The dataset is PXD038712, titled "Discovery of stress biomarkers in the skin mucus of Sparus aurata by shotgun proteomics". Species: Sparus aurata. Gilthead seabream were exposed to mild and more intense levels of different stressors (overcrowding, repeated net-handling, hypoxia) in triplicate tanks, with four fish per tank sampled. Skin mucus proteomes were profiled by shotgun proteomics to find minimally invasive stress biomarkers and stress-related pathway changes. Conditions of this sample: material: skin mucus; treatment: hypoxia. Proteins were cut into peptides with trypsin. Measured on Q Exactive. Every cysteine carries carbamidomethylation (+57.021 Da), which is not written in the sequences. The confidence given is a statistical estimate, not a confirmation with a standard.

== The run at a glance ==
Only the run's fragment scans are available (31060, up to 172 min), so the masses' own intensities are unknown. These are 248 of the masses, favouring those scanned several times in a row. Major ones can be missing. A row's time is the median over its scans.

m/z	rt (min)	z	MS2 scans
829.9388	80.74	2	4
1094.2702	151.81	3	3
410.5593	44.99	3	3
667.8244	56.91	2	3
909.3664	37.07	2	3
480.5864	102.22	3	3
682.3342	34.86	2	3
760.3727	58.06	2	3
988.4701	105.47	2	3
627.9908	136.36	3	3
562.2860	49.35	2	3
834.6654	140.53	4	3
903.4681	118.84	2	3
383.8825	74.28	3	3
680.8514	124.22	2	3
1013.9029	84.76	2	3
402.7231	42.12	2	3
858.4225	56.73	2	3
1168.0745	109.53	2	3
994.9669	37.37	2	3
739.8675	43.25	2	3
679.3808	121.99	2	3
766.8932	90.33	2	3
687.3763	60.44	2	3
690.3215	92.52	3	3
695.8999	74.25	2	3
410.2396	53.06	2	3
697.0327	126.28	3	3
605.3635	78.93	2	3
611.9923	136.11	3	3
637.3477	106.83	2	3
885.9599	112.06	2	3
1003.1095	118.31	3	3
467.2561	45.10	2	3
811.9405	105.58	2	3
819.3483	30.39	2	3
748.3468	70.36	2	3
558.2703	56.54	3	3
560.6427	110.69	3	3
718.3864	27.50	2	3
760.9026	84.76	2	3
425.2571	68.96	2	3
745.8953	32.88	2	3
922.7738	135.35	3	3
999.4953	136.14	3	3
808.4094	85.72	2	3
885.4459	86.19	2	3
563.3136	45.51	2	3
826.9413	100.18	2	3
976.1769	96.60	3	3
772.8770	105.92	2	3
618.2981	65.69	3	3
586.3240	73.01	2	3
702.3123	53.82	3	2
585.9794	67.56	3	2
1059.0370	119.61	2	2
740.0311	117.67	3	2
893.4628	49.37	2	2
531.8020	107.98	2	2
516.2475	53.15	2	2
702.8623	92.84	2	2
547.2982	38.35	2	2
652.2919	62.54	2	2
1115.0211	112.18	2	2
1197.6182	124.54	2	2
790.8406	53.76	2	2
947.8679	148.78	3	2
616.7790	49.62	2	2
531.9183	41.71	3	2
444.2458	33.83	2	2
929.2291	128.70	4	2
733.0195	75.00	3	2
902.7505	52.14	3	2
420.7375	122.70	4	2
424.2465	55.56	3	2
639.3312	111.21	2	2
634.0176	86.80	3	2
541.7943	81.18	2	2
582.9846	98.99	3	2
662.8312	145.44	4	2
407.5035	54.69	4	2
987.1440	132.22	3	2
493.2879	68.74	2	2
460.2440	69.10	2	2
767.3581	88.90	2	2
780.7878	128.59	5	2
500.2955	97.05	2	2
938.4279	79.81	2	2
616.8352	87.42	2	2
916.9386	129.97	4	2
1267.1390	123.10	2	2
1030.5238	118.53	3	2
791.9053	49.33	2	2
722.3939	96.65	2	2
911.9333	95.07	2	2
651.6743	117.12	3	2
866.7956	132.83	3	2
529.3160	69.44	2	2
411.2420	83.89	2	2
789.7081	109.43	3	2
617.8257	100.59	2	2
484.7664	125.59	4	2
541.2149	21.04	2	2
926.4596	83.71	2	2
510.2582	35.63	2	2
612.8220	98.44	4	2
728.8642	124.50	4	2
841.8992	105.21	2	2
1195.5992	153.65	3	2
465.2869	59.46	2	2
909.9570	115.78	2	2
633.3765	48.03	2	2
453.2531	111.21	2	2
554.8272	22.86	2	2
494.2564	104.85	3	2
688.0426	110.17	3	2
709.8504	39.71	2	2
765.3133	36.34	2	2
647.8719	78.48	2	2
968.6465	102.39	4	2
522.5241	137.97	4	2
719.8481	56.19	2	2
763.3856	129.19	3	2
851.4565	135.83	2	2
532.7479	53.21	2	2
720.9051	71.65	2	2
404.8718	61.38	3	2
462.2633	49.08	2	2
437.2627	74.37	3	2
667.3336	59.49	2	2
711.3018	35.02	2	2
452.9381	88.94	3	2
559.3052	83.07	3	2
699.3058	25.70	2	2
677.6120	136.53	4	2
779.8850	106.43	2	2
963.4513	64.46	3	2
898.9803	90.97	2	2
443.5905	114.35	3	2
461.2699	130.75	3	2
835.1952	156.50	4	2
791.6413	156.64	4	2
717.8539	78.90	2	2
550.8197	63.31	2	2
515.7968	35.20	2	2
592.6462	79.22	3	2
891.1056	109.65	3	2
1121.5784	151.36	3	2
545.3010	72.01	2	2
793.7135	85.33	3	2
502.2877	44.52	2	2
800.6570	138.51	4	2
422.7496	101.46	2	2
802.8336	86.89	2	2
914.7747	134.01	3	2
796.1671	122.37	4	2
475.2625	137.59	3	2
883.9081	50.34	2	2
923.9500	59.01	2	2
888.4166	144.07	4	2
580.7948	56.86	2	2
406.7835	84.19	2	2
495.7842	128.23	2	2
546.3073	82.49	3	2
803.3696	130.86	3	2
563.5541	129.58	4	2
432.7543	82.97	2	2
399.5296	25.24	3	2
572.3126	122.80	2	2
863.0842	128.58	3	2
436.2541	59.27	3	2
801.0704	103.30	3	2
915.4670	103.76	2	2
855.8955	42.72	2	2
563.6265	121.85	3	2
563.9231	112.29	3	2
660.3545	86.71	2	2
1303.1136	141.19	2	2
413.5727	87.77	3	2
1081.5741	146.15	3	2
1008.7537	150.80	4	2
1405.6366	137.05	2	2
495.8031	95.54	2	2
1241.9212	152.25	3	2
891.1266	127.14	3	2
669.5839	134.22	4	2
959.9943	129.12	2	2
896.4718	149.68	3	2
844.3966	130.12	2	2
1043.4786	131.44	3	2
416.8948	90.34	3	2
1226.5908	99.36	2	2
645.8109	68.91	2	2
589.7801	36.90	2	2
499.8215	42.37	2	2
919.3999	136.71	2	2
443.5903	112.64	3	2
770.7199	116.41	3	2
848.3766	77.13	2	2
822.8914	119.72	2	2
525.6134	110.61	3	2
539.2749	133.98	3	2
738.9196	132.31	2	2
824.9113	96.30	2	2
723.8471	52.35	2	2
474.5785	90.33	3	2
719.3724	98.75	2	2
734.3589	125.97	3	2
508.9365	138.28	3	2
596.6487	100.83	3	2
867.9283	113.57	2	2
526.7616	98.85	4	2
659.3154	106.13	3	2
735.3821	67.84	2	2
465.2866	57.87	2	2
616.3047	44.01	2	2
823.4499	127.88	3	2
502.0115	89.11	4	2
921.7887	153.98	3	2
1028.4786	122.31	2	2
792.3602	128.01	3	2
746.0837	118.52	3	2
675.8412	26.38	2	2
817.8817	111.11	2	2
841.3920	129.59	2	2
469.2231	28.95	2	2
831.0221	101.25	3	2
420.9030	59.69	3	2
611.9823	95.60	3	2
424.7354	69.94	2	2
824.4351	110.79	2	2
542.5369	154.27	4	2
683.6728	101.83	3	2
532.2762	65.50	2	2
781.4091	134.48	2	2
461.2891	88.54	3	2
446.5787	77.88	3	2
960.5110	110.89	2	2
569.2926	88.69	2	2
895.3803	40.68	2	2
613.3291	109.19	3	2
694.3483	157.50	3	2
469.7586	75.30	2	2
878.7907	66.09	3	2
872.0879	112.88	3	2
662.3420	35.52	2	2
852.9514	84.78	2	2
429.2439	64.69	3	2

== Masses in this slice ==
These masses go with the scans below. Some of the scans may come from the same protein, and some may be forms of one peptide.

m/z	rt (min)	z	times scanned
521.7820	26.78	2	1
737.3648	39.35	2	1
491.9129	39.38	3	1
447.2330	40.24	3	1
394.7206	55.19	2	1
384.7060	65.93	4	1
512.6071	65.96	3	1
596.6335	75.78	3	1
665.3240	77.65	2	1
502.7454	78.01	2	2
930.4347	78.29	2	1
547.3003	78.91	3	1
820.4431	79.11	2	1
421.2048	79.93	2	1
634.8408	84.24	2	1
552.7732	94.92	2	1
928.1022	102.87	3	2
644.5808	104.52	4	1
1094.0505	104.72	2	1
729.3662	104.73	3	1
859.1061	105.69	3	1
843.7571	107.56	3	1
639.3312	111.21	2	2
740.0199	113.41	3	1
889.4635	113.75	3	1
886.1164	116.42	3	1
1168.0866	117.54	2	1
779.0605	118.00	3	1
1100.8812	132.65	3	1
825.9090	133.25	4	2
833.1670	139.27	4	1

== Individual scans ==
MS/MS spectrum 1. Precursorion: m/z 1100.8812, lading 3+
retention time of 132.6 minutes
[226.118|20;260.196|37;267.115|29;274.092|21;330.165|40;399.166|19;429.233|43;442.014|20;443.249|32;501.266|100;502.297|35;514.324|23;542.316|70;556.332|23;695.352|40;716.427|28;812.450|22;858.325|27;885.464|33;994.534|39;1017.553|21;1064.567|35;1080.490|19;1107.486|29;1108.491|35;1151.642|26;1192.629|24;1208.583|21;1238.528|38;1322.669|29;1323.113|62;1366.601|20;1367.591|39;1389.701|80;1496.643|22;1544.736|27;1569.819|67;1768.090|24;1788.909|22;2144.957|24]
Fragment annotation:
  260.20 y2 +IK
  1544.74 y14
  1208.58 y22^2+
  885.46 b9
Assignment: VKGDVDASLPTIEGDMKGPEVDIEGPEFDIK
Probability: 0.60
Other possibilities: none found

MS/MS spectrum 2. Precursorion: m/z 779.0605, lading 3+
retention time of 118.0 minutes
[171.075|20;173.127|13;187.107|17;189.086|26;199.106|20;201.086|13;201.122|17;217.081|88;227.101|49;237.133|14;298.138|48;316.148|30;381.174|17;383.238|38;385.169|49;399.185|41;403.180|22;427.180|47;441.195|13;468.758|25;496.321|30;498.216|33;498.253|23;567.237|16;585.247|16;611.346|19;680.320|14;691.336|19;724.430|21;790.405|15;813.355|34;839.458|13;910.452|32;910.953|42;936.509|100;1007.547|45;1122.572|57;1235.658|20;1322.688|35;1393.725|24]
Fragment annotation:
  383.24 y3 +HVK
  496.32 y4 +I
  611.35 y5 +D
  724.43 y6 +I
  839.46 y7 +D
  936.51 y8 +P
  468.76 y8^2+
  1007.55 y9 +A
  1122.57 y10 +D
  1235.66 y11 +L
  1322.69 y12 +S
  1393.73 y13 +A
  910.45 y17^2+
  217.08 b2 +TD
  316.15 b3 +V
  403.18 b4 +S
  298.14 b3-H2O
  385.17 b4-H2O
  498.25 b5-H2O
  189.09 a2
  173.13 internal SL-CO
  187.11 internal VS
  199.11 internal PE-CO
  201.09 internal EA
  201.12 internal SL
  227.10 internal PE
  237.13 internal HV
  427.18 internal PEAE
  441.20 internal PDID
  498.22 internal PEAEA
  585.25 internal PEAEAS
  691.34 internal PDIDIH
  910.95 y17^2+ M+1
Assignment: TDVSLPEAEASLDAPDIDIHVK
Probability: 0.99
Other possibilities: none found

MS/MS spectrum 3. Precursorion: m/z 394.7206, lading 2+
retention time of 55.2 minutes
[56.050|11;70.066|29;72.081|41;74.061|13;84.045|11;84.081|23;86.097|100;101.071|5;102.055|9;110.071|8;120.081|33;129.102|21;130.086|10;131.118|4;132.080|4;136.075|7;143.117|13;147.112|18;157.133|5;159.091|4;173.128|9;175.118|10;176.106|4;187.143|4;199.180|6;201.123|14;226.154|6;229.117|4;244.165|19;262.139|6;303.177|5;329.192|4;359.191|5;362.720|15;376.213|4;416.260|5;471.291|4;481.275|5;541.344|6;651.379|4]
Fragment annotation:
  147.11 y1 +K
  244.17 y2 +P
  471.29 y4 +NL
  129.10 y1-H2O
  130.09 y1-NH3
  226.15 y2-H2O
  481.28 b5-CH4SO
  362.72 p-CH4SO^2+
  70.07 imm. P
  84.08 imm. K-NH3
  86.10 imm. L/I
Assignment: M(ox)GINLPK
Probability: 0.99
Other possibilities: none found

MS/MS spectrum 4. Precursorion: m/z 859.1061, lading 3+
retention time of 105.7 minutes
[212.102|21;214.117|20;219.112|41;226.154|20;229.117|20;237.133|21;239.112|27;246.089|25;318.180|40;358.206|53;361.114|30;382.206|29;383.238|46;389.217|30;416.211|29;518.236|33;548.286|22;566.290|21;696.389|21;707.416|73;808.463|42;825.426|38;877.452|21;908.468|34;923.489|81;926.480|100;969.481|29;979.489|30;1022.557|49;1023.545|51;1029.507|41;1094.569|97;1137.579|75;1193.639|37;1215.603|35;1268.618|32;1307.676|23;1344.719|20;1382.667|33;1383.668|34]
Fragment annotation:
  383.24 y3 +HVK
  707.42 y6 +PNI
  808.46 y7 +T
  923.49 y8 +D
  1022.56 y9 +V
  1137.58 y10 +D
  1268.62 y11 +M
  1382.67 y12 +N
  226.15 b2 +KP
  696.39 b6
  825.43 b7 +E
  926.48 b8 +T
  1094.57 b10 +PA
  1193.64 b11 +V
  1307.68 b12 +N
  908.47 b8-H2O
  212.10 internal PN
  214.12 internal VN
  229.12 internal ID
  237.13 internal HV
  246.09 internal NM
  361.11 internal NMD
  382.21 internal PAVN
  1383.67 y12 M+1
Assignment: KPEIDIETPAVNMDVDTPNIHVK
Probability: 0.99
Other possibilities: none found

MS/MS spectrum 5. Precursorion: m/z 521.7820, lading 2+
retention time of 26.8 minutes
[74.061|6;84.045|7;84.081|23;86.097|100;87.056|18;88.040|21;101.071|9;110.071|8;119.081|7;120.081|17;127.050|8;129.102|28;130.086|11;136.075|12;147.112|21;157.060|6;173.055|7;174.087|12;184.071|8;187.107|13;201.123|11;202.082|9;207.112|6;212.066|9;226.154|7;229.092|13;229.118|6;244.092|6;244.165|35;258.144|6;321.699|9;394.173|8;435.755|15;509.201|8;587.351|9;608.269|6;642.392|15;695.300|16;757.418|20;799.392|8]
Fragment annotation:
  147.11 y1 +K
  244.17 y2 +P
  642.39 y5 +IRE
  321.70 y5^2+
  757.42 y6 +D
  435.76 y7^2+ +I
  173.06 b2 +GD
  799.39 b7
  129.10 y1-H2O
  130.09 y1-NH3
  226.15 y2-H2O
  258.14 a3
  201.12 internal DI-CO
  229.12 internal DI
  84.05 imm. E-H2O
  84.08 imm. K-NH3
  86.10 imm. L/I
  88.04 imm. D
Assignment: GDIDIREPK
Probability: 0.99
Other possibilities: none found

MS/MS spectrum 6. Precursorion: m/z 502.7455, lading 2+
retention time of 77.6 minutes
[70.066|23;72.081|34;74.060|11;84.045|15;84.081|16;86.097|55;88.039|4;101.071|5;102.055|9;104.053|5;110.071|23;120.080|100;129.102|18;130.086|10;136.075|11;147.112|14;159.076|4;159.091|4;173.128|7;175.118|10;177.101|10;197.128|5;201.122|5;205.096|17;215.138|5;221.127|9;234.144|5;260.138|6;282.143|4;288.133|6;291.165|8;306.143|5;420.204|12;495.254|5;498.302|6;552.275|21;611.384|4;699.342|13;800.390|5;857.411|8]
Fragment annotation:
  147.11 y1 +K
  234.14 y2 +S
  291.17 y3 +G
  495.25 y5 +GF
  552.28 y6 +G
  699.34 y7 +F
  800.39 y8 +T
  857.41 y9 +G
  205.10 b2 +FG
  306.14 b3 +T
  129.10 y1-H2O
  130.09 y1-NH3
  420.20 y9-H2O^2+
  288.13 b3-H2O
  177.10 a2
  159.08 internal GT
  74.06 imm. T
  84.08 imm. K-NH3
  120.08 imm. F
Assignment: FGTFGGFGSK
Probability: 0.99
Other possibilities: none found

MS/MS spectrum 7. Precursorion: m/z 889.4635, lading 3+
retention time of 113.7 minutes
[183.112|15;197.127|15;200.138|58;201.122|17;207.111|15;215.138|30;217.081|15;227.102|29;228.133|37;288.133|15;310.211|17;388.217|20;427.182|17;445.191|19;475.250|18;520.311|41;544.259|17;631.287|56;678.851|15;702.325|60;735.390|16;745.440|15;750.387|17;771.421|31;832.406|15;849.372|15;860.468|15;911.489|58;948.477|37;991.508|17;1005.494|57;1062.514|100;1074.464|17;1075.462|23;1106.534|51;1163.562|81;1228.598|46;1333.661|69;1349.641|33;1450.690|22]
Fragment annotation:
  388.22 y4
  475.25 y5 +S
  832.41 y8 +DIE
  1228.60 y12
  678.85 y13^2+ +K
  735.39 y14^2+ +I
  948.48 y18^2+
  217.08 b2 +TD
  445.19 b4 +ID
  544.26 b5 +V
  771.42 b7 +KV
  427.18 b4-H2O
Assignment: TDIDVKVPDVDIKGPEIDIESPSGK
Probability: 0.90
Other possibilities: none found

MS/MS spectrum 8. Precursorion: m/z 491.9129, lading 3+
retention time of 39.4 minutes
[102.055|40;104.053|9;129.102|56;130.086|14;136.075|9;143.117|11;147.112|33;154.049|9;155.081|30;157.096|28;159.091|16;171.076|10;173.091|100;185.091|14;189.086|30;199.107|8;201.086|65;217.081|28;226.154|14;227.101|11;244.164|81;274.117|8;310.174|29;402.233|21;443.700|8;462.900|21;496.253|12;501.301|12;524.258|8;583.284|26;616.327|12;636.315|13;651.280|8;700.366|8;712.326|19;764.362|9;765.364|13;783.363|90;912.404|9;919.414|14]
Fragment annotation:
  147.11 y1 +K
  244.16 y2 +P
  402.23 y4 +SA
  501.30 y5 +V
  616.33 y6 +D
  919.41 y9 +GDM
  524.26 y10^2+ +K
  462.90 y13^3+ +PEL
  185.09 b2 +SP
  129.10 y1-H2O
  130.09 y1-NH3
  226.15 y2-H2O
  636.32 y12-H2O^2+
  157.10 a2
  102.06 imm. E
  104.05 imm. M
Assignment: SPELKGDMDVSAPK
Probability: 0.99
Other possibilities: none found
Probably co-isolated: AEAESWYK [z=2] - b2 201.09, y2 310.17, y3 496.25, y4 583.28, y5 712.33, y6 783.36, y7 912.40

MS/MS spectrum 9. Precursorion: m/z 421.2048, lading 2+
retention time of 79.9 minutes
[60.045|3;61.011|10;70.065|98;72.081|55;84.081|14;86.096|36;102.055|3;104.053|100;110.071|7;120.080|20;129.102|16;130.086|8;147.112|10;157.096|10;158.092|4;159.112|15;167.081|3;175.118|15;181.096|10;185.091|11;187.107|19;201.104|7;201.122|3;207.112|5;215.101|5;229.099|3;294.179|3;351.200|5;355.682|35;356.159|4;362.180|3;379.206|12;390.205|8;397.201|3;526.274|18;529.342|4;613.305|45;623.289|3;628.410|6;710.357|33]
Fragment annotation:
  175.12 y1 +R
  379.21 y3 +GF
  526.27 y4 +F
  613.31 y5 +S
  710.36 y6 +P
  355.68 y6^2+
  229.10 b2 +MP
  158.09 y1-NH3
  362.18 y3-NH3
  201.10 a2
  157.10 internal PS-CO
  167.08 internal PS-H2O
  185.09 internal PS
  60.05 imm. S
  70.07 imm. P
  104.05 imm. M
  120.08 imm. F
Assignment: MPSFGFR
Probability: 0.99
Other possibilities: none found

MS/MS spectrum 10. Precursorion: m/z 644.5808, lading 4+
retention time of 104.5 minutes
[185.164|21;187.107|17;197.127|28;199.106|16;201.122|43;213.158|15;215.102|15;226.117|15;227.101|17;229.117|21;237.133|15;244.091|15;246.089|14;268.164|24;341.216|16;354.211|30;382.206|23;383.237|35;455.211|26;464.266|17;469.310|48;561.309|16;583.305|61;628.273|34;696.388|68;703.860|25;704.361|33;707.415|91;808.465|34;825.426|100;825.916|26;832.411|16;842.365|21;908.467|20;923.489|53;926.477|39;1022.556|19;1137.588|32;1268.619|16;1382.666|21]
Same neutral mass as scan 4, at another charge. Shared peaks include that scan's y3, y6, y7, y8, y9, y10, y11 and y12.
Fragment annotation:
  383.24 y3 +HVK
  707.42 y6 +PNI
  354.21 y6^2+
  808.47 y7 +T
  923.49 y8 +D
  1022.56 y9 +V
  1137.59 y10 +D
  1268.62 y11 +M
  1382.67 y12 +N
  583.31 b5
  696.39 b6 +I
  825.43 b7 +E
  926.48 b8 +T
  908.47 b8-H2O
  187.11 internal DV-CO
  199.11 internal TP
  201.12 internal ID-CO
  215.10 internal DV
  227.10 internal PE
  229.12 internal ID
  237.13 internal HV
  246.09 internal NM
  268.16 internal PAV
  382.21 internal PAVN
  455.21 internal PEID
  561.31 internal PNIHV
  628.27 internal PAVNMD
Assignment: KPEIDIETPAVNMDVDTPNIHVK
Probability: 0.99
Other possibilities: none found

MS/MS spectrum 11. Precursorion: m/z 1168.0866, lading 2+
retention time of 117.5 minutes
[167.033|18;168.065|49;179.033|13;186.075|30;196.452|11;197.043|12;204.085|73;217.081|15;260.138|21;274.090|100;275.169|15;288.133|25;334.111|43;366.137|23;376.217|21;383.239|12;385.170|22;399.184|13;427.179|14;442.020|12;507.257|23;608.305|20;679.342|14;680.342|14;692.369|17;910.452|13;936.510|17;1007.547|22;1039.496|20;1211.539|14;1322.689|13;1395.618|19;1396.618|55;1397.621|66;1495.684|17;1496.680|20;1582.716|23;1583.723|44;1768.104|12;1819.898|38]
Same neutral mass as scan 2, in a different charge state and at about the same time. Recurring here: scan 2's b2, y3, y8, y9, y12 and y17^2+.
Fragment annotation:
  383.24 y3 +HVK
  936.51 y8
  1007.55 y9 +A
  1322.69 y12 +SLD
  1819.90 y17
  910.45 y17^2+
  217.08 b2 +TD
  385.17 b4-H2O
Assignment: TDVSLPEAEASLDAPDIDIHVK
Probability: 0.90
Other possibilities: none found

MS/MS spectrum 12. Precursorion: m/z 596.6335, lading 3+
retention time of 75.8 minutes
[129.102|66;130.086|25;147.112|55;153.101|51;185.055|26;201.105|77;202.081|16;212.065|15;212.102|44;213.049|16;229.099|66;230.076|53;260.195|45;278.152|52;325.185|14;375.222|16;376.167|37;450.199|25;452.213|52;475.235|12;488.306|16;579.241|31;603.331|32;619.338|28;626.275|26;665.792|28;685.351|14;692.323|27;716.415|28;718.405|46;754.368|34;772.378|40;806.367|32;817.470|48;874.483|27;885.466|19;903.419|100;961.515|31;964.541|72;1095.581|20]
Fragment annotation:
  147.11 y1 +K
  278.15 y2 +M
  450.20 y4 +GD
  579.24 y5 +E
  692.32 y6 +I
  806.37 y7 +N
  903.42 y8 +P
  452.21 y8^2+
  685.35 b7
  772.38 b8 +S
  885.47 b9 +L
  129.10 y1-H2O
  130.09 y1-NH3
  754.37 b8-H2O
  325.19 internal LPN
  626.28 internal PNIEGD
Assignment: VKGDVDASLPNIEGDMK
Probability: 0.99
Other possibilities: none found
Probably co-isolated: DNSGTIDLDIK [z=2] - b2 230.08, y2 260.20, y3 375.22, y4 488.31, y5 603.33, y6 716.42, y8 874.48, y9 961.52

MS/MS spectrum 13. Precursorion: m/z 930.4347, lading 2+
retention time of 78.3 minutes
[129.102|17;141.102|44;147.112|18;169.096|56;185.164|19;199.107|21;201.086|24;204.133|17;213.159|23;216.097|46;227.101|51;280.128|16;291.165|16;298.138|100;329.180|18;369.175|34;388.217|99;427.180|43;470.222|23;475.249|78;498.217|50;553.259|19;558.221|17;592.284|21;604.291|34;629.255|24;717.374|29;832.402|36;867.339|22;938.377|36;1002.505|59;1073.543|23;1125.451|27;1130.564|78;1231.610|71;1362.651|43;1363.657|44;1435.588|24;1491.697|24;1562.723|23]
Fragment annotation:
  147.11 y1 +K
  204.13 y2 +G
  291.17 y3 +S
  388.22 y4 +P
  475.25 y5 +S
  604.29 y6 +E
  717.37 y7 +I
  832.40 y8 +D
  1002.51 y10 +GI
  1073.54 y11 +A
  1130.56 y12 +G
  1231.61 y13 +T
  1362.65 y14 +M
  1491.70 y15 +E
  1562.72 y16 +A
  169.10 b2 +AP
  298.14 b3 +E
  369.18 b4 +A
  498.22 b5 +E
  629.26 b6 +M
  129.10 y1-H2O
  280.13 b3-H2O
  141.10 a2
  470.22 a5
  199.11 internal PE-CO
  201.09 internal EA
  227.10 internal PE
  427.18 internal PEAE
  558.22 internal PEAEM
  1363.66 y14 M+1
Assignment: APEAEMTGAGIDIESPSGK
Probability: 0.99
Other possibilities: none found

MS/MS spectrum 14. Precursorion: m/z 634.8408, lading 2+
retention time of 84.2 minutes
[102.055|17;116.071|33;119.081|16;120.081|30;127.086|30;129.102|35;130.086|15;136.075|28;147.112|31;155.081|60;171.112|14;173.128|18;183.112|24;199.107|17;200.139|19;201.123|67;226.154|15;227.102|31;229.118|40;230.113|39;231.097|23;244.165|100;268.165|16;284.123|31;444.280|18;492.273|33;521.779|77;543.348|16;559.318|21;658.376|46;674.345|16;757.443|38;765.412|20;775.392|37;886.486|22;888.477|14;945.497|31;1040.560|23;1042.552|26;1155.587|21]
Fragment annotation:
  147.11 y1 +K
  244.17 y2 +P
  444.28 y4 +SL
  543.35 y5 +V
  658.38 y6 +D
  757.44 y7 +V
  886.49 y8 +E
  492.27 y9^2+ +P
  1040.56 y10 +G
  1155.59 y11 +D
  229.12 b2 +ID
  129.10 y1-H2O
  130.09 y1-NH3
  226.15 y2-H2O
  201.12 a2
  284.12 internal GPE
  102.06 imm. E
Assignment: IDGPEVDVSLPK
Probability: 0.99
Other possibilities: none found
Probably co-isolated: DIPGLTDSTVPR [z=2] - y5 559.32, y6 674.35, y7 775.39, y8 888.48, y9 945.50, y10 1042.55

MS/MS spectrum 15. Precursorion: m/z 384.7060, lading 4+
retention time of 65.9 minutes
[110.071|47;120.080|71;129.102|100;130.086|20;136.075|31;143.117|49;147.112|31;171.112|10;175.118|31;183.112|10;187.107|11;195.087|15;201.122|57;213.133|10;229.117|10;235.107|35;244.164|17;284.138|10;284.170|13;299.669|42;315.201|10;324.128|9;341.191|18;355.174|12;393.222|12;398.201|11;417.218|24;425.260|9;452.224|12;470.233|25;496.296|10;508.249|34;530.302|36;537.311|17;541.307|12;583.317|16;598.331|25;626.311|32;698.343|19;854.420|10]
Fragment annotation:
  147.11 y1 +K
  284.17 y2 +H
  341.19 y3 +G
  470.23 y4 +E
  583.32 y5 +I
  698.34 y6 +D
  129.10 y1-H2O
  130.09 y1-NH3
  452.22 y4-H2O
  187.11 a2
  324.13 internal EGH
  398.20 internal KGPD
  110.07 imm. H
Assignment: VDIKGPDLDIEGHK
Probability: 0.90
Other possibilities: none found

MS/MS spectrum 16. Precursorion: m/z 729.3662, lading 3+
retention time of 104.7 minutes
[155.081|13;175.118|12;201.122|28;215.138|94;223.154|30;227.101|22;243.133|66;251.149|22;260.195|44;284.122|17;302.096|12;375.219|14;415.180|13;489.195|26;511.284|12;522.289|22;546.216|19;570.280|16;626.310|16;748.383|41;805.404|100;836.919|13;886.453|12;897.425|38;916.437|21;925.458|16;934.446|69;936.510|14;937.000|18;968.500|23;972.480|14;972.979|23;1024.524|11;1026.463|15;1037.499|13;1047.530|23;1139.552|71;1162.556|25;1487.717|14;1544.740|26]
Fragment annotation:
  260.20 y2 +IK
  375.22 y3 +D
  522.29 y4 +F
  748.38 y6 +PE
  805.40 y7 +G
  934.45 y8 +E
  1047.53 y9 +I
  1162.56 y10 +D
  1487.72 y13 +PEV
  1544.74 y14 +G
  836.92 y15^2+ +K
  886.45 y16^2+ +V
  972.48 y18^2+ +GD
  243.13 b2 +IE
  415.18 b4 +GD
  925.46 b9
  1024.52 b10 +V
  1139.55 b11 +D
  570.28 b11^2+
  916.44 y8-H2O
  897.43 b17-H2O^2+
  215.14 a2
  155.08 internal GP
  227.10 internal PE
  284.12 internal GPE
  302.10 internal EGD
  489.20 internal PEFD
  972.98 y18^2+ M+1
Assignment: IEGDVKGPEVDIEGPEFDIK
Probability: 0.99
Other possibilities: none found

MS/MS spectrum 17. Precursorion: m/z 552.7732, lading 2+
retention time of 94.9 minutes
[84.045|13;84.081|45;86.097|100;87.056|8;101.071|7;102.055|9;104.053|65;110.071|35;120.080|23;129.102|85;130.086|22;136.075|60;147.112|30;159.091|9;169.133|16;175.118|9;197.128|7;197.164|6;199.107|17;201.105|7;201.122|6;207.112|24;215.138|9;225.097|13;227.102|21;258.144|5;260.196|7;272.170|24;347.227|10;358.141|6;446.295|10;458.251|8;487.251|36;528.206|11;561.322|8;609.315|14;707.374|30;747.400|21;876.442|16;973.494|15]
Fragment annotation:
  147.11 y1 +K
  260.20 y2 +L
  347.23 y3 +S
  446.30 y4 +V
  561.32 y5 +D
  747.40 y6 +W
  876.44 y7 +E
  973.49 y8 +P
  487.25 y8^2+
  358.14 b3 +MPE
  129.10 y1-H2O
  130.09 y1-NH3
  215.14 y4-NH3^2+
  201.11 a2
  199.11 internal PE-CO
  201.12 internal SL
  227.10 internal PE
  528.21 internal PEWD
  84.05 imm. E-H2O
  84.08 imm. K-NH3
  86.10 imm. L/I
  102.06 imm. E
  104.05 imm. M
  159.09 imm. W
Assignment: MPEWDVSLK
Probability: 0.99
Other possibilities: none found

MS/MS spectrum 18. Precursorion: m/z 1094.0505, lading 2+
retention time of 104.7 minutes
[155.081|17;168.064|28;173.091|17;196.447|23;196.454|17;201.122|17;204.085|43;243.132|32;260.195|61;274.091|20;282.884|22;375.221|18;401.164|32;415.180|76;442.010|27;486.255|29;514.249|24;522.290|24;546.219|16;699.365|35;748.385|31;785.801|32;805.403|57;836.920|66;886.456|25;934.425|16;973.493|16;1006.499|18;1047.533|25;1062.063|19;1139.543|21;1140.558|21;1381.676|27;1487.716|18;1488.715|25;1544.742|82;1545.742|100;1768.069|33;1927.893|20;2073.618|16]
Fragment annotation:
  260.20 y2 +IK
  375.22 y3 +D
  522.29 y4 +F
  748.39 y6 +PE
  805.40 y7 +G
  1047.53 y9 +IE
  1487.72 y13
  1544.74 y14 +G
  836.92 y15^2+ +K
  886.46 y16^2+ +V
  243.13 b2 +IE
  415.18 b4 +GD
  514.25 b5 +V
  699.37 b7 +KG
  1139.54 b11
  1381.68 b13 +IE
  486.26 a5
  155.08 internal GP
  401.16 internal EGDV
  1488.72 y13 M+1
  1545.74 y14 M+1
Assignment: IEGDVKGPEVDIEGPEFDIK selected as M+1
Probability: 0.99
Other possibilities: none found

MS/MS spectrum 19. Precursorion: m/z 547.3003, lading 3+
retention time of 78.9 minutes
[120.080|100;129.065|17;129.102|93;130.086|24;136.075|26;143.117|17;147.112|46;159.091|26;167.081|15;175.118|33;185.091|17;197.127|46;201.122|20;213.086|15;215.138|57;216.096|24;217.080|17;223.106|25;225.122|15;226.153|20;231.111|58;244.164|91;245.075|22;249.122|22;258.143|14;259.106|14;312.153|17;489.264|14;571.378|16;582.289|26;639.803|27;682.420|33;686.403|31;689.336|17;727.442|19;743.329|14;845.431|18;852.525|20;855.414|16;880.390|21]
Fragment annotation:
  147.11 y1 +K
  244.16 y2 +P
  571.38 y5 +LTL
  686.40 y6 +D
  216.10 b2 +SQ
  855.41 b8
  129.10 y1-H2O
  130.09 y1-NH3
  226.15 y2-H2O
  312.15 internal PDV
Assignment: SQKLEGPDVDLTLPK
Probability: 0.90
Other possibilities: none found

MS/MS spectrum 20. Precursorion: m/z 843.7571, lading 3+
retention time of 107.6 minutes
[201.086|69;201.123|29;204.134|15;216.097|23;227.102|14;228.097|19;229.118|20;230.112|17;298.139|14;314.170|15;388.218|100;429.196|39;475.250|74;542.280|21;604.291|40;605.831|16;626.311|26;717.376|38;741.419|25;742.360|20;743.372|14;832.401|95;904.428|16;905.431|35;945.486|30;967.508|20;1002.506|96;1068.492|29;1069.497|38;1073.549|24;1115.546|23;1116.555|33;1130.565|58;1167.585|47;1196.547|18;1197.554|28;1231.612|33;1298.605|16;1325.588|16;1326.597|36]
Against scan 13, the neutral mass is about 669.39 Da heavier. Recurring here: that scan's y5, y6, y7, y8, y10, y11, y12 and y13.
Fragment annotation:
  204.13 y2 +GK
  388.22 y4 +PS
  475.25 y5 +S
  604.29 y6 +E
  717.38 y7 +I
  832.40 y8 +D
  945.49 y9 +I
  1002.51 y10 +G
  1073.55 y11 +A
  1130.57 y12 +G
  1231.61 y13 +T
  201.09 b2 +AE
  314.17 b3 +I
  429.20 b4 +D
  542.28 b5 +I
  741.42 b7 +KA
  967.51 b9 +PE
  1167.59 b11 +AE
  201.12 internal ID-CO
  227.10 internal PE
  229.12 internal ID
  230.11 internal TGA
  298.14 internal APE
Assignment: AEIDIKAPEAEMTGAGIDIESPSGK
Probability: 0.90
Other possibilities: none found

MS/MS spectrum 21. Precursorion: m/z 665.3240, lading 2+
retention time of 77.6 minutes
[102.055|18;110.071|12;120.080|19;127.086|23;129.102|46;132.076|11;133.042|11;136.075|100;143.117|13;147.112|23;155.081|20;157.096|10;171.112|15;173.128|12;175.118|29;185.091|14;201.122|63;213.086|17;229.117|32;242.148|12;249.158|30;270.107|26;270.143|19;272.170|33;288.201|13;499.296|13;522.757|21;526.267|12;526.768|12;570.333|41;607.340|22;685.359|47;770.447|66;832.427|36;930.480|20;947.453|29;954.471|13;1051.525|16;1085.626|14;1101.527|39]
Fragment annotation:
  175.12 y1 +R
  272.17 y2 +P
  499.30 y4 +NL
  570.33 y5 +A
  685.36 y6 +D
  832.43 y7 +F
  947.45 y8 +D
  522.76 y9^2+ +P
  1101.53 y10 +G
  229.12 b2 +VE
  201.12 a2
  270.11 internal GPD
  102.06 imm. E
  120.08 imm. F
Assignment: VEGPDFDANLPR
Probability: 0.99
Other possibilities: none found

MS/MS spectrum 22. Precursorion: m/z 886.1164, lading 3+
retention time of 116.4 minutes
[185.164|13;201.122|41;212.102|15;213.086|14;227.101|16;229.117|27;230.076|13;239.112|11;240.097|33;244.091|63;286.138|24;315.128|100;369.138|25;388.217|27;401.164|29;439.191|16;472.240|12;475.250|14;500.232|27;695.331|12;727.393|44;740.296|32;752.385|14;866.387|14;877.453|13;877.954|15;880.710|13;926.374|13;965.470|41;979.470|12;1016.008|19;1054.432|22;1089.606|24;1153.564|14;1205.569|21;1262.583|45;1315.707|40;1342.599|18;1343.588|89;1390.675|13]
Fragment annotation:
  388.22 y4
  475.25 y5 +S
  866.39 y8 +DFE
  979.47 y9 +I
  1205.57 y11 +PE
  1262.58 y12 +G
  1390.68 y13 +K
  752.39 y14^2+ +I
  965.47 y18^2+
  286.14 b3 +GDI
  401.16 b4 +D
  500.23 b5 +V
  727.39 b7 +KV
  1153.56 b11
  472.24 a5
Assignment: GDIDVKVPDVDIKGPEIDFESPSGK
Probability: 0.99
Other possibilities: none found

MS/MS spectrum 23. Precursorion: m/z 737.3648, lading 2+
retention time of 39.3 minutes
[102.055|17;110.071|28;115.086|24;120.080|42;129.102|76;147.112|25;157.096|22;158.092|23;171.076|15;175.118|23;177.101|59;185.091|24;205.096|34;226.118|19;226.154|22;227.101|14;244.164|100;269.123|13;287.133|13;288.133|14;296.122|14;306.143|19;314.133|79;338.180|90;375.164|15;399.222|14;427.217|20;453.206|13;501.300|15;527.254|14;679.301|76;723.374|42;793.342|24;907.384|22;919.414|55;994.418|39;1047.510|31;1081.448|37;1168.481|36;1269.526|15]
Same neutral mass as scan 8, at another charge and at about the same time. Recurring here: scan 8's b2, y1, y2, y5 and y9.
Fragment annotation:
  147.11 y1 +K
  244.16 y2 +P
  501.30 y5 +VSA
  919.41 y9
  1047.51 y10 +K
  185.09 b2 +SP
  314.13 b3 +E
  427.22 b4 +L
  129.10 y1-H2O
  226.15 y2-H2O
  296.12 b3-H2O
  157.10 a2
  399.22 a4
  102.06 imm. E
Assignment: SPELKGDMDVSAPK
Probability: 0.99
Other possibilities: none found
Probably co-isolated: GFTSSSNNPEDYR [z=2] - y1 175.12, b2 205.10, b3 306.14, y2 338.18, y3 453.21, y5 679.30, y6 793.34, y7 907.38, y8 994.42, y9 1081.45, y10 1168.48, y11 1269.53

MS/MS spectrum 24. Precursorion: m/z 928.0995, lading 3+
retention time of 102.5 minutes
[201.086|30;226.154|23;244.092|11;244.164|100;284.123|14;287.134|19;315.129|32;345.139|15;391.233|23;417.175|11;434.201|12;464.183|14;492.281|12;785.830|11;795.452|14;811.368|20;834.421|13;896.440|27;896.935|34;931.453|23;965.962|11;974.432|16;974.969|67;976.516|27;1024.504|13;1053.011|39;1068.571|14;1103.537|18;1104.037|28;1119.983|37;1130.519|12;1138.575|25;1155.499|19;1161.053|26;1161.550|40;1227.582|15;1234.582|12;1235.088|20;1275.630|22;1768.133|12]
Fragment annotation:
  244.16 y2 +PK
  391.23 y3 +F
  492.28 y4 +T
  1138.58 y10
  1275.63 y11 +H
  931.45 y19^2+
  974.97 y20^2+ +S
  1024.50 y21^2+ +V
  1053.01 y22^2+ +G
  1103.54 y23^2+ +T
  1161.05 y24^2+ +D
  1234.58 y25^2+ +F
  315.13 b4
  226.15 y2-H2O
  965.96 y20-H2O^2+
  287.13 a4
  201.09 internal AE
  284.12 internal PEG
  1104.04 y23^2+ M+1
  1161.55 y24^2+ M+1
  1235.09 y25^2+ M+1
Assignment: GGAEFDTGVSGGSASGGLHYPEGTVTFPK
Probability: 0.90
Other possibilities: none found

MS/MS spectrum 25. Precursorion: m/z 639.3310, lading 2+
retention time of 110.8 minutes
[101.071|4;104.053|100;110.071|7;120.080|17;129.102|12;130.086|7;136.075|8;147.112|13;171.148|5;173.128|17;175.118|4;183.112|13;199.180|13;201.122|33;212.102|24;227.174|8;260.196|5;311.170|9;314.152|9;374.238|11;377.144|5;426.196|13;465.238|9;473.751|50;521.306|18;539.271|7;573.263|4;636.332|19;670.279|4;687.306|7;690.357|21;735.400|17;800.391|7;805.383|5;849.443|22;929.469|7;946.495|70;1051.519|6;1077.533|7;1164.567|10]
Fragment annotation:
  147.11 y1 +K
  260.20 y2 +L
  374.24 y3 +N
  521.31 y4 +F
  636.33 y5 +D
  735.40 y6 +V
  849.44 y7 +N
  946.50 y8 +P
  473.75 y8^2+
  1077.53 y9 +M
  539.27 y9^2+
  1164.57 y10 +S
  201.12 b2 +IS
  129.10 y1-H2O
  130.09 y1-NH3
  929.47 y8-NH3
  465.24 y8-NH3^2+
  183.11 b2-H2O
  314.15 b3-H2O
  173.13 a2
  212.10 internal PN
  311.17 internal PNV
  377.14 internal DFN
  426.20 internal PNVD
  573.26 internal PNVDF
  687.31 internal PNVDFN
  104.05 imm. M
  120.08 imm. F
Assignment: ISMPNVDFNLK
Probability: 0.99
Other possibilities: none found

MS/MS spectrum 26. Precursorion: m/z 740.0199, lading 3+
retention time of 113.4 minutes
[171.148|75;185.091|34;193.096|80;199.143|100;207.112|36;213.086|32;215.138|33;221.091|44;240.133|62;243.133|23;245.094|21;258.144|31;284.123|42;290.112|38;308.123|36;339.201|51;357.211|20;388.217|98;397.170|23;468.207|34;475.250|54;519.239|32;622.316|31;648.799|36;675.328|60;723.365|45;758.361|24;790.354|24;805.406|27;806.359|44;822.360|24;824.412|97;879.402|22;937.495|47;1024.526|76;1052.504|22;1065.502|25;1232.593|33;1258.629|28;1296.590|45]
Fragment annotation:
  805.41 y7
  243.13 b2 +IE
  357.21 y3-H2O
  622.32 y11-H2O^2+
  397.17 b4-H2O
  215.14 a2
Assignment: IEGDMKGPEVDIEGPEFDIK
Probability: 0.60
Other possibilities: none found

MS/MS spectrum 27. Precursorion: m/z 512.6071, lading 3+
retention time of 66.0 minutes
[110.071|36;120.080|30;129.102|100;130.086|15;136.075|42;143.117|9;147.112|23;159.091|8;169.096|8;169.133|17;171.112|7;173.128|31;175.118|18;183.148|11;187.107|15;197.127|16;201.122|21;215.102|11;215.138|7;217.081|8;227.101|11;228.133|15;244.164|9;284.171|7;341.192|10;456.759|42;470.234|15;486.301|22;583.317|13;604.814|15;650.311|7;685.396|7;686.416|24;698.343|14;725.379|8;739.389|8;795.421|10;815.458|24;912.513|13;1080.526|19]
The same neutral mass as scan 15, at another charge and at about the same time. Recurring here: scan 15's y1, y2, y3, y4, y5 and y6.
Fragment annotation:
  147.11 y1 +K
  284.17 y2 +H
  341.19 y3 +G
  470.23 y4 +E
  583.32 y5 +I
  698.34 y6 +D
  1080.53 y10
  604.81 y11^2+ +K
  215.10 b2 +VD
  725.38 b7
  129.10 y1-H2O
  130.09 y1-NH3
  187.11 a2
  110.07 imm. H
Assignment: VDIKGPDLDIEGHK
Probability: 0.99
Other possibilities: none found

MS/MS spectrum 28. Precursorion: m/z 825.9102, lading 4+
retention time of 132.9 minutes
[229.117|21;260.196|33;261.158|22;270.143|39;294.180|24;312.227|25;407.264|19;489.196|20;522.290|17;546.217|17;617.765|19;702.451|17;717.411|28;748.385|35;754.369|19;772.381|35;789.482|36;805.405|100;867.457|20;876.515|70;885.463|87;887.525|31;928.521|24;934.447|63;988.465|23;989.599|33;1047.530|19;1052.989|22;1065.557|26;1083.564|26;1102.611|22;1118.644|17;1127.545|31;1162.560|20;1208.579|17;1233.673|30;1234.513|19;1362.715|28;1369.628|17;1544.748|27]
Fragment annotation:
  260.20 y2 +IK
  522.29 y4 +FD
  748.39 y6 +PE
  805.41 y7 +G
  934.45 y8 +E
  1047.53 y9 +I
  1162.56 y10 +D
  1544.75 y14
  988.47 y18^2+
  1052.99 y19^2+ +E
  1208.58 y22^2+ +PTI
  772.38 b8
  885.46 b9 +L
  1083.56 b11 +PT
  1127.55 b22^2+
  754.37 b8-H2O
  867.46 b9-H2O
  1065.56 b11-H2O
  229.12 internal EV
  489.20 internal PEFD
Assignment: VKGDVDASLPTIEGDMKGPEVDIEGPEFDIK
Probability: 0.90
Other possibilities: none found

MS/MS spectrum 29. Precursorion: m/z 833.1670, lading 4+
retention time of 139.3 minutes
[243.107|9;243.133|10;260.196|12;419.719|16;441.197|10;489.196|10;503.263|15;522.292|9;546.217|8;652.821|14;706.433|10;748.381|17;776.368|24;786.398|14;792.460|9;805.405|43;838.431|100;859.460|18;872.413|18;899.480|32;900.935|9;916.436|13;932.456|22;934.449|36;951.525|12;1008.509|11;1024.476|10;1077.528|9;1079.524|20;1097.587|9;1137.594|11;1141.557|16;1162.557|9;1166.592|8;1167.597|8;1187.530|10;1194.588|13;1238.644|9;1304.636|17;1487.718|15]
Fragment annotation:
  260.20 y2 +IK
  522.29 y4 +FD
  748.38 y6 +PE
  805.41 y7 +G
  934.45 y8 +E
  1162.56 y10 +DI
  1487.72 y13 +PEV
  786.40 b8
  899.48 b9 +L
  1097.59 b11 +PT
  1141.56 b22^2+
  916.44 y8-H2O
  900.94 y16-NH3^2+
  441.20 internal PEVD
  489.20 internal PEFD
Assignment: LKGDVDASLPTIEGDMKAPEVDIEGPEFDIK selected as M+1
Probability: 0.90
Other possibilities: none found

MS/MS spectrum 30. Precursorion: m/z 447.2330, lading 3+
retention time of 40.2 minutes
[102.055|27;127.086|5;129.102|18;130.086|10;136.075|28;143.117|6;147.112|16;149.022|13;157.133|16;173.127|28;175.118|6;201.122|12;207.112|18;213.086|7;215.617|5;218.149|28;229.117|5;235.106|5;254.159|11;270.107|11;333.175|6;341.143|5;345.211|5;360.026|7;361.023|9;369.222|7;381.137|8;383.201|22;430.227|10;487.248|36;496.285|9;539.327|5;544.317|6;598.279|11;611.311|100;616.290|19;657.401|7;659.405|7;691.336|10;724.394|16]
Fragment annotation:
  147.11 y1 +K
  218.15 y2 +A
  333.18 y3 +D
  430.23 y4 +P
  215.62 y4^2+
  487.25 y5 +G
  616.29 y6 +E
  254.16 b2 +RP
  383.20 b3 +E
  496.29 b4 +I
  611.31 b5 +D
  724.39 b6 +I
  129.10 y1-H2O
  130.09 y1-NH3
  201.12 y2-NH3
  598.28 y6-H2O
  213.09 internal PD
  229.12 internal ID
  270.11 internal GPD
  341.14 internal GPDA
  102.06 imm. E
Assignment: RPEIDIEGPDAK
Probability: 0.99
Other possibilities: none found

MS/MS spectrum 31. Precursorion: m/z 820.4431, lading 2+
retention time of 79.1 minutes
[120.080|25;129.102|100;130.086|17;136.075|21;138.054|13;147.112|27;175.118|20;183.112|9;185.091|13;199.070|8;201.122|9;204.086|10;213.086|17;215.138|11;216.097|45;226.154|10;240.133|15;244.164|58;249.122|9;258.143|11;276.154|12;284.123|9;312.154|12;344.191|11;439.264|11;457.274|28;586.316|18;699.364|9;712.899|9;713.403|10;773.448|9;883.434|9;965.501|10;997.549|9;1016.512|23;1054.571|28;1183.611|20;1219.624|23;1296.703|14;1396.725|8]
The same neutral mass as scan 19, at another charge and at about the same time. Shared peaks include scan 19's b2, y1 and y2.
Fragment annotation:
  147.11 y1 +K
  244.16 y2 +P
  997.55 y9
  1054.57 y10 +G
  1183.61 y11 +E
  1296.70 y12 +L
  712.90 y13^2+ +K
  216.10 b2 +SQ
  344.19 b3 +K
  457.27 b4 +L
  586.32 b5 +E
  1396.73 b13
  129.10 y1-H2O
  130.09 y1-NH3
  226.15 y2-H2O
  199.07 b2-NH3
  439.26 b4-H2O
  185.09 internal PD-CO
  213.09 internal PD
  215.14 internal LT
  284.12 internal EGP
  312.15 internal PDV
  713.40 y13^2+ M+1
Assignment: SQKLEGPDVDLTLPK
Probability: 0.90
Other possibilities: none found

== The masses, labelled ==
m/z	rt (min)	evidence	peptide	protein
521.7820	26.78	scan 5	GDIDIREPK	AHNAK
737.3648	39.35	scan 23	SPELKGDMDVSAPK	AHNAK
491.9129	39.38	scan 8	SPELKGDMDVSAPK	AHNAK
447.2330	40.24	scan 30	RPEIDIEGPDAK	AHNAK
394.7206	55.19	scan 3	M(ox)GINLPK	AHNAK
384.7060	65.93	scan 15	VDIKGPDLDIEGHK	AHNAK
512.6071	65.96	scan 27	VDIKGPDLDIEGHK	AHNAK
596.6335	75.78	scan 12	VKGDVDASLPNIEGDMK	AHNAK
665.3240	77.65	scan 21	VEGPDFDANLPR	AHNAK
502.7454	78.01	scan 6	FGTFGGFGSK	AHNAK
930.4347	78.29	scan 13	APEAEMTGAGIDIESPSGK	AHNAK
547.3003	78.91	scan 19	SQKLEGPDVDLTLPK	AHNAK
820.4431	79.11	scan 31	SQKLEGPDVDLTLPK	AHNAK
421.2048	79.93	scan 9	MPSFGFR	AHNAK
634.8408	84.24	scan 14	IDGPEVDVSLPK	AHNAK
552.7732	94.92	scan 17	MPEWDVSLK	AHNAK
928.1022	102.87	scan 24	GGAEFDTGVSGGSASGGLHYPEGTVTFPK	AHNAK
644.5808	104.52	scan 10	KPEIDIETPAVNMDVDTPNIHVK	AHNAK
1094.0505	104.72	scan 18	IEGDVKGPEVDIEGPEFDIK selected as M+1	AHNAK
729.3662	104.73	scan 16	IEGDVKGPEVDIEGPEFDIK	AHNAK
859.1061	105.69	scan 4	KPEIDIETPAVNMDVDTPNIHVK	AHNAK
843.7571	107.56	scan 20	AEIDIKAPEAEMTGAGIDIESPSGK	AHNAK
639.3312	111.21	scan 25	ISMPNVDFNLK	AHNAK
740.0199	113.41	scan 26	IEGDMKGPEVDIEGPEFDIK (uncertain)	AHNAK, if the peptide is right
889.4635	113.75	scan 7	TDIDVKVPDVDIKGPEIDIESPSGK	AHNAK
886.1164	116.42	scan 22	GDIDVKVPDVDIKGPEIDFESPSGK	AHNAK
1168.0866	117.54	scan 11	TDVSLPEAEASLDAPDIDIHVK	AHNAK
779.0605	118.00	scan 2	TDVSLPEAEASLDAPDIDIHVK	AHNAK
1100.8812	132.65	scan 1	VKGDVDASLPTIEGDMKGPEVDIEGPEFDIK (uncertain)	AHNAK, if the peptide is right
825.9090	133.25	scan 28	VKGDVDASLPTIEGDMKGPEVDIEGPEFDIK	AHNAK
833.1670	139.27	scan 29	LKGDVDASLPTIEGDMKAPEVDIEGPEFDIK selected as M+1	AHNAK

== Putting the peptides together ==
- Scans 2, 3, 4, 5, 6, 7, 8, 9, 10, 11, 12, 13, 14, 15, 16, 17, 18, 19, 20, 21, 22, 23, 24, 25, 27, 28, 29, 30 and 31: 23 peptides of AHNAK nucleoprotein (AHNAK, A0A671VWS5). These scans cover residues 4056-4072, 4175-4205, 4294-4324, 4478-4502, 4543-4562, 4835-4859, 5051-5057, 5192-5216, 5327-5338, 5346-5354, 5378-5391, 5411-5431, 5768-5779, 5938-5952, 5988-6012, 6043-6049, 6147-6168, 6185-6207, 6305-6333 and 6515-6524 of its 6582 residues. Scans 1 and 26 may belong here too.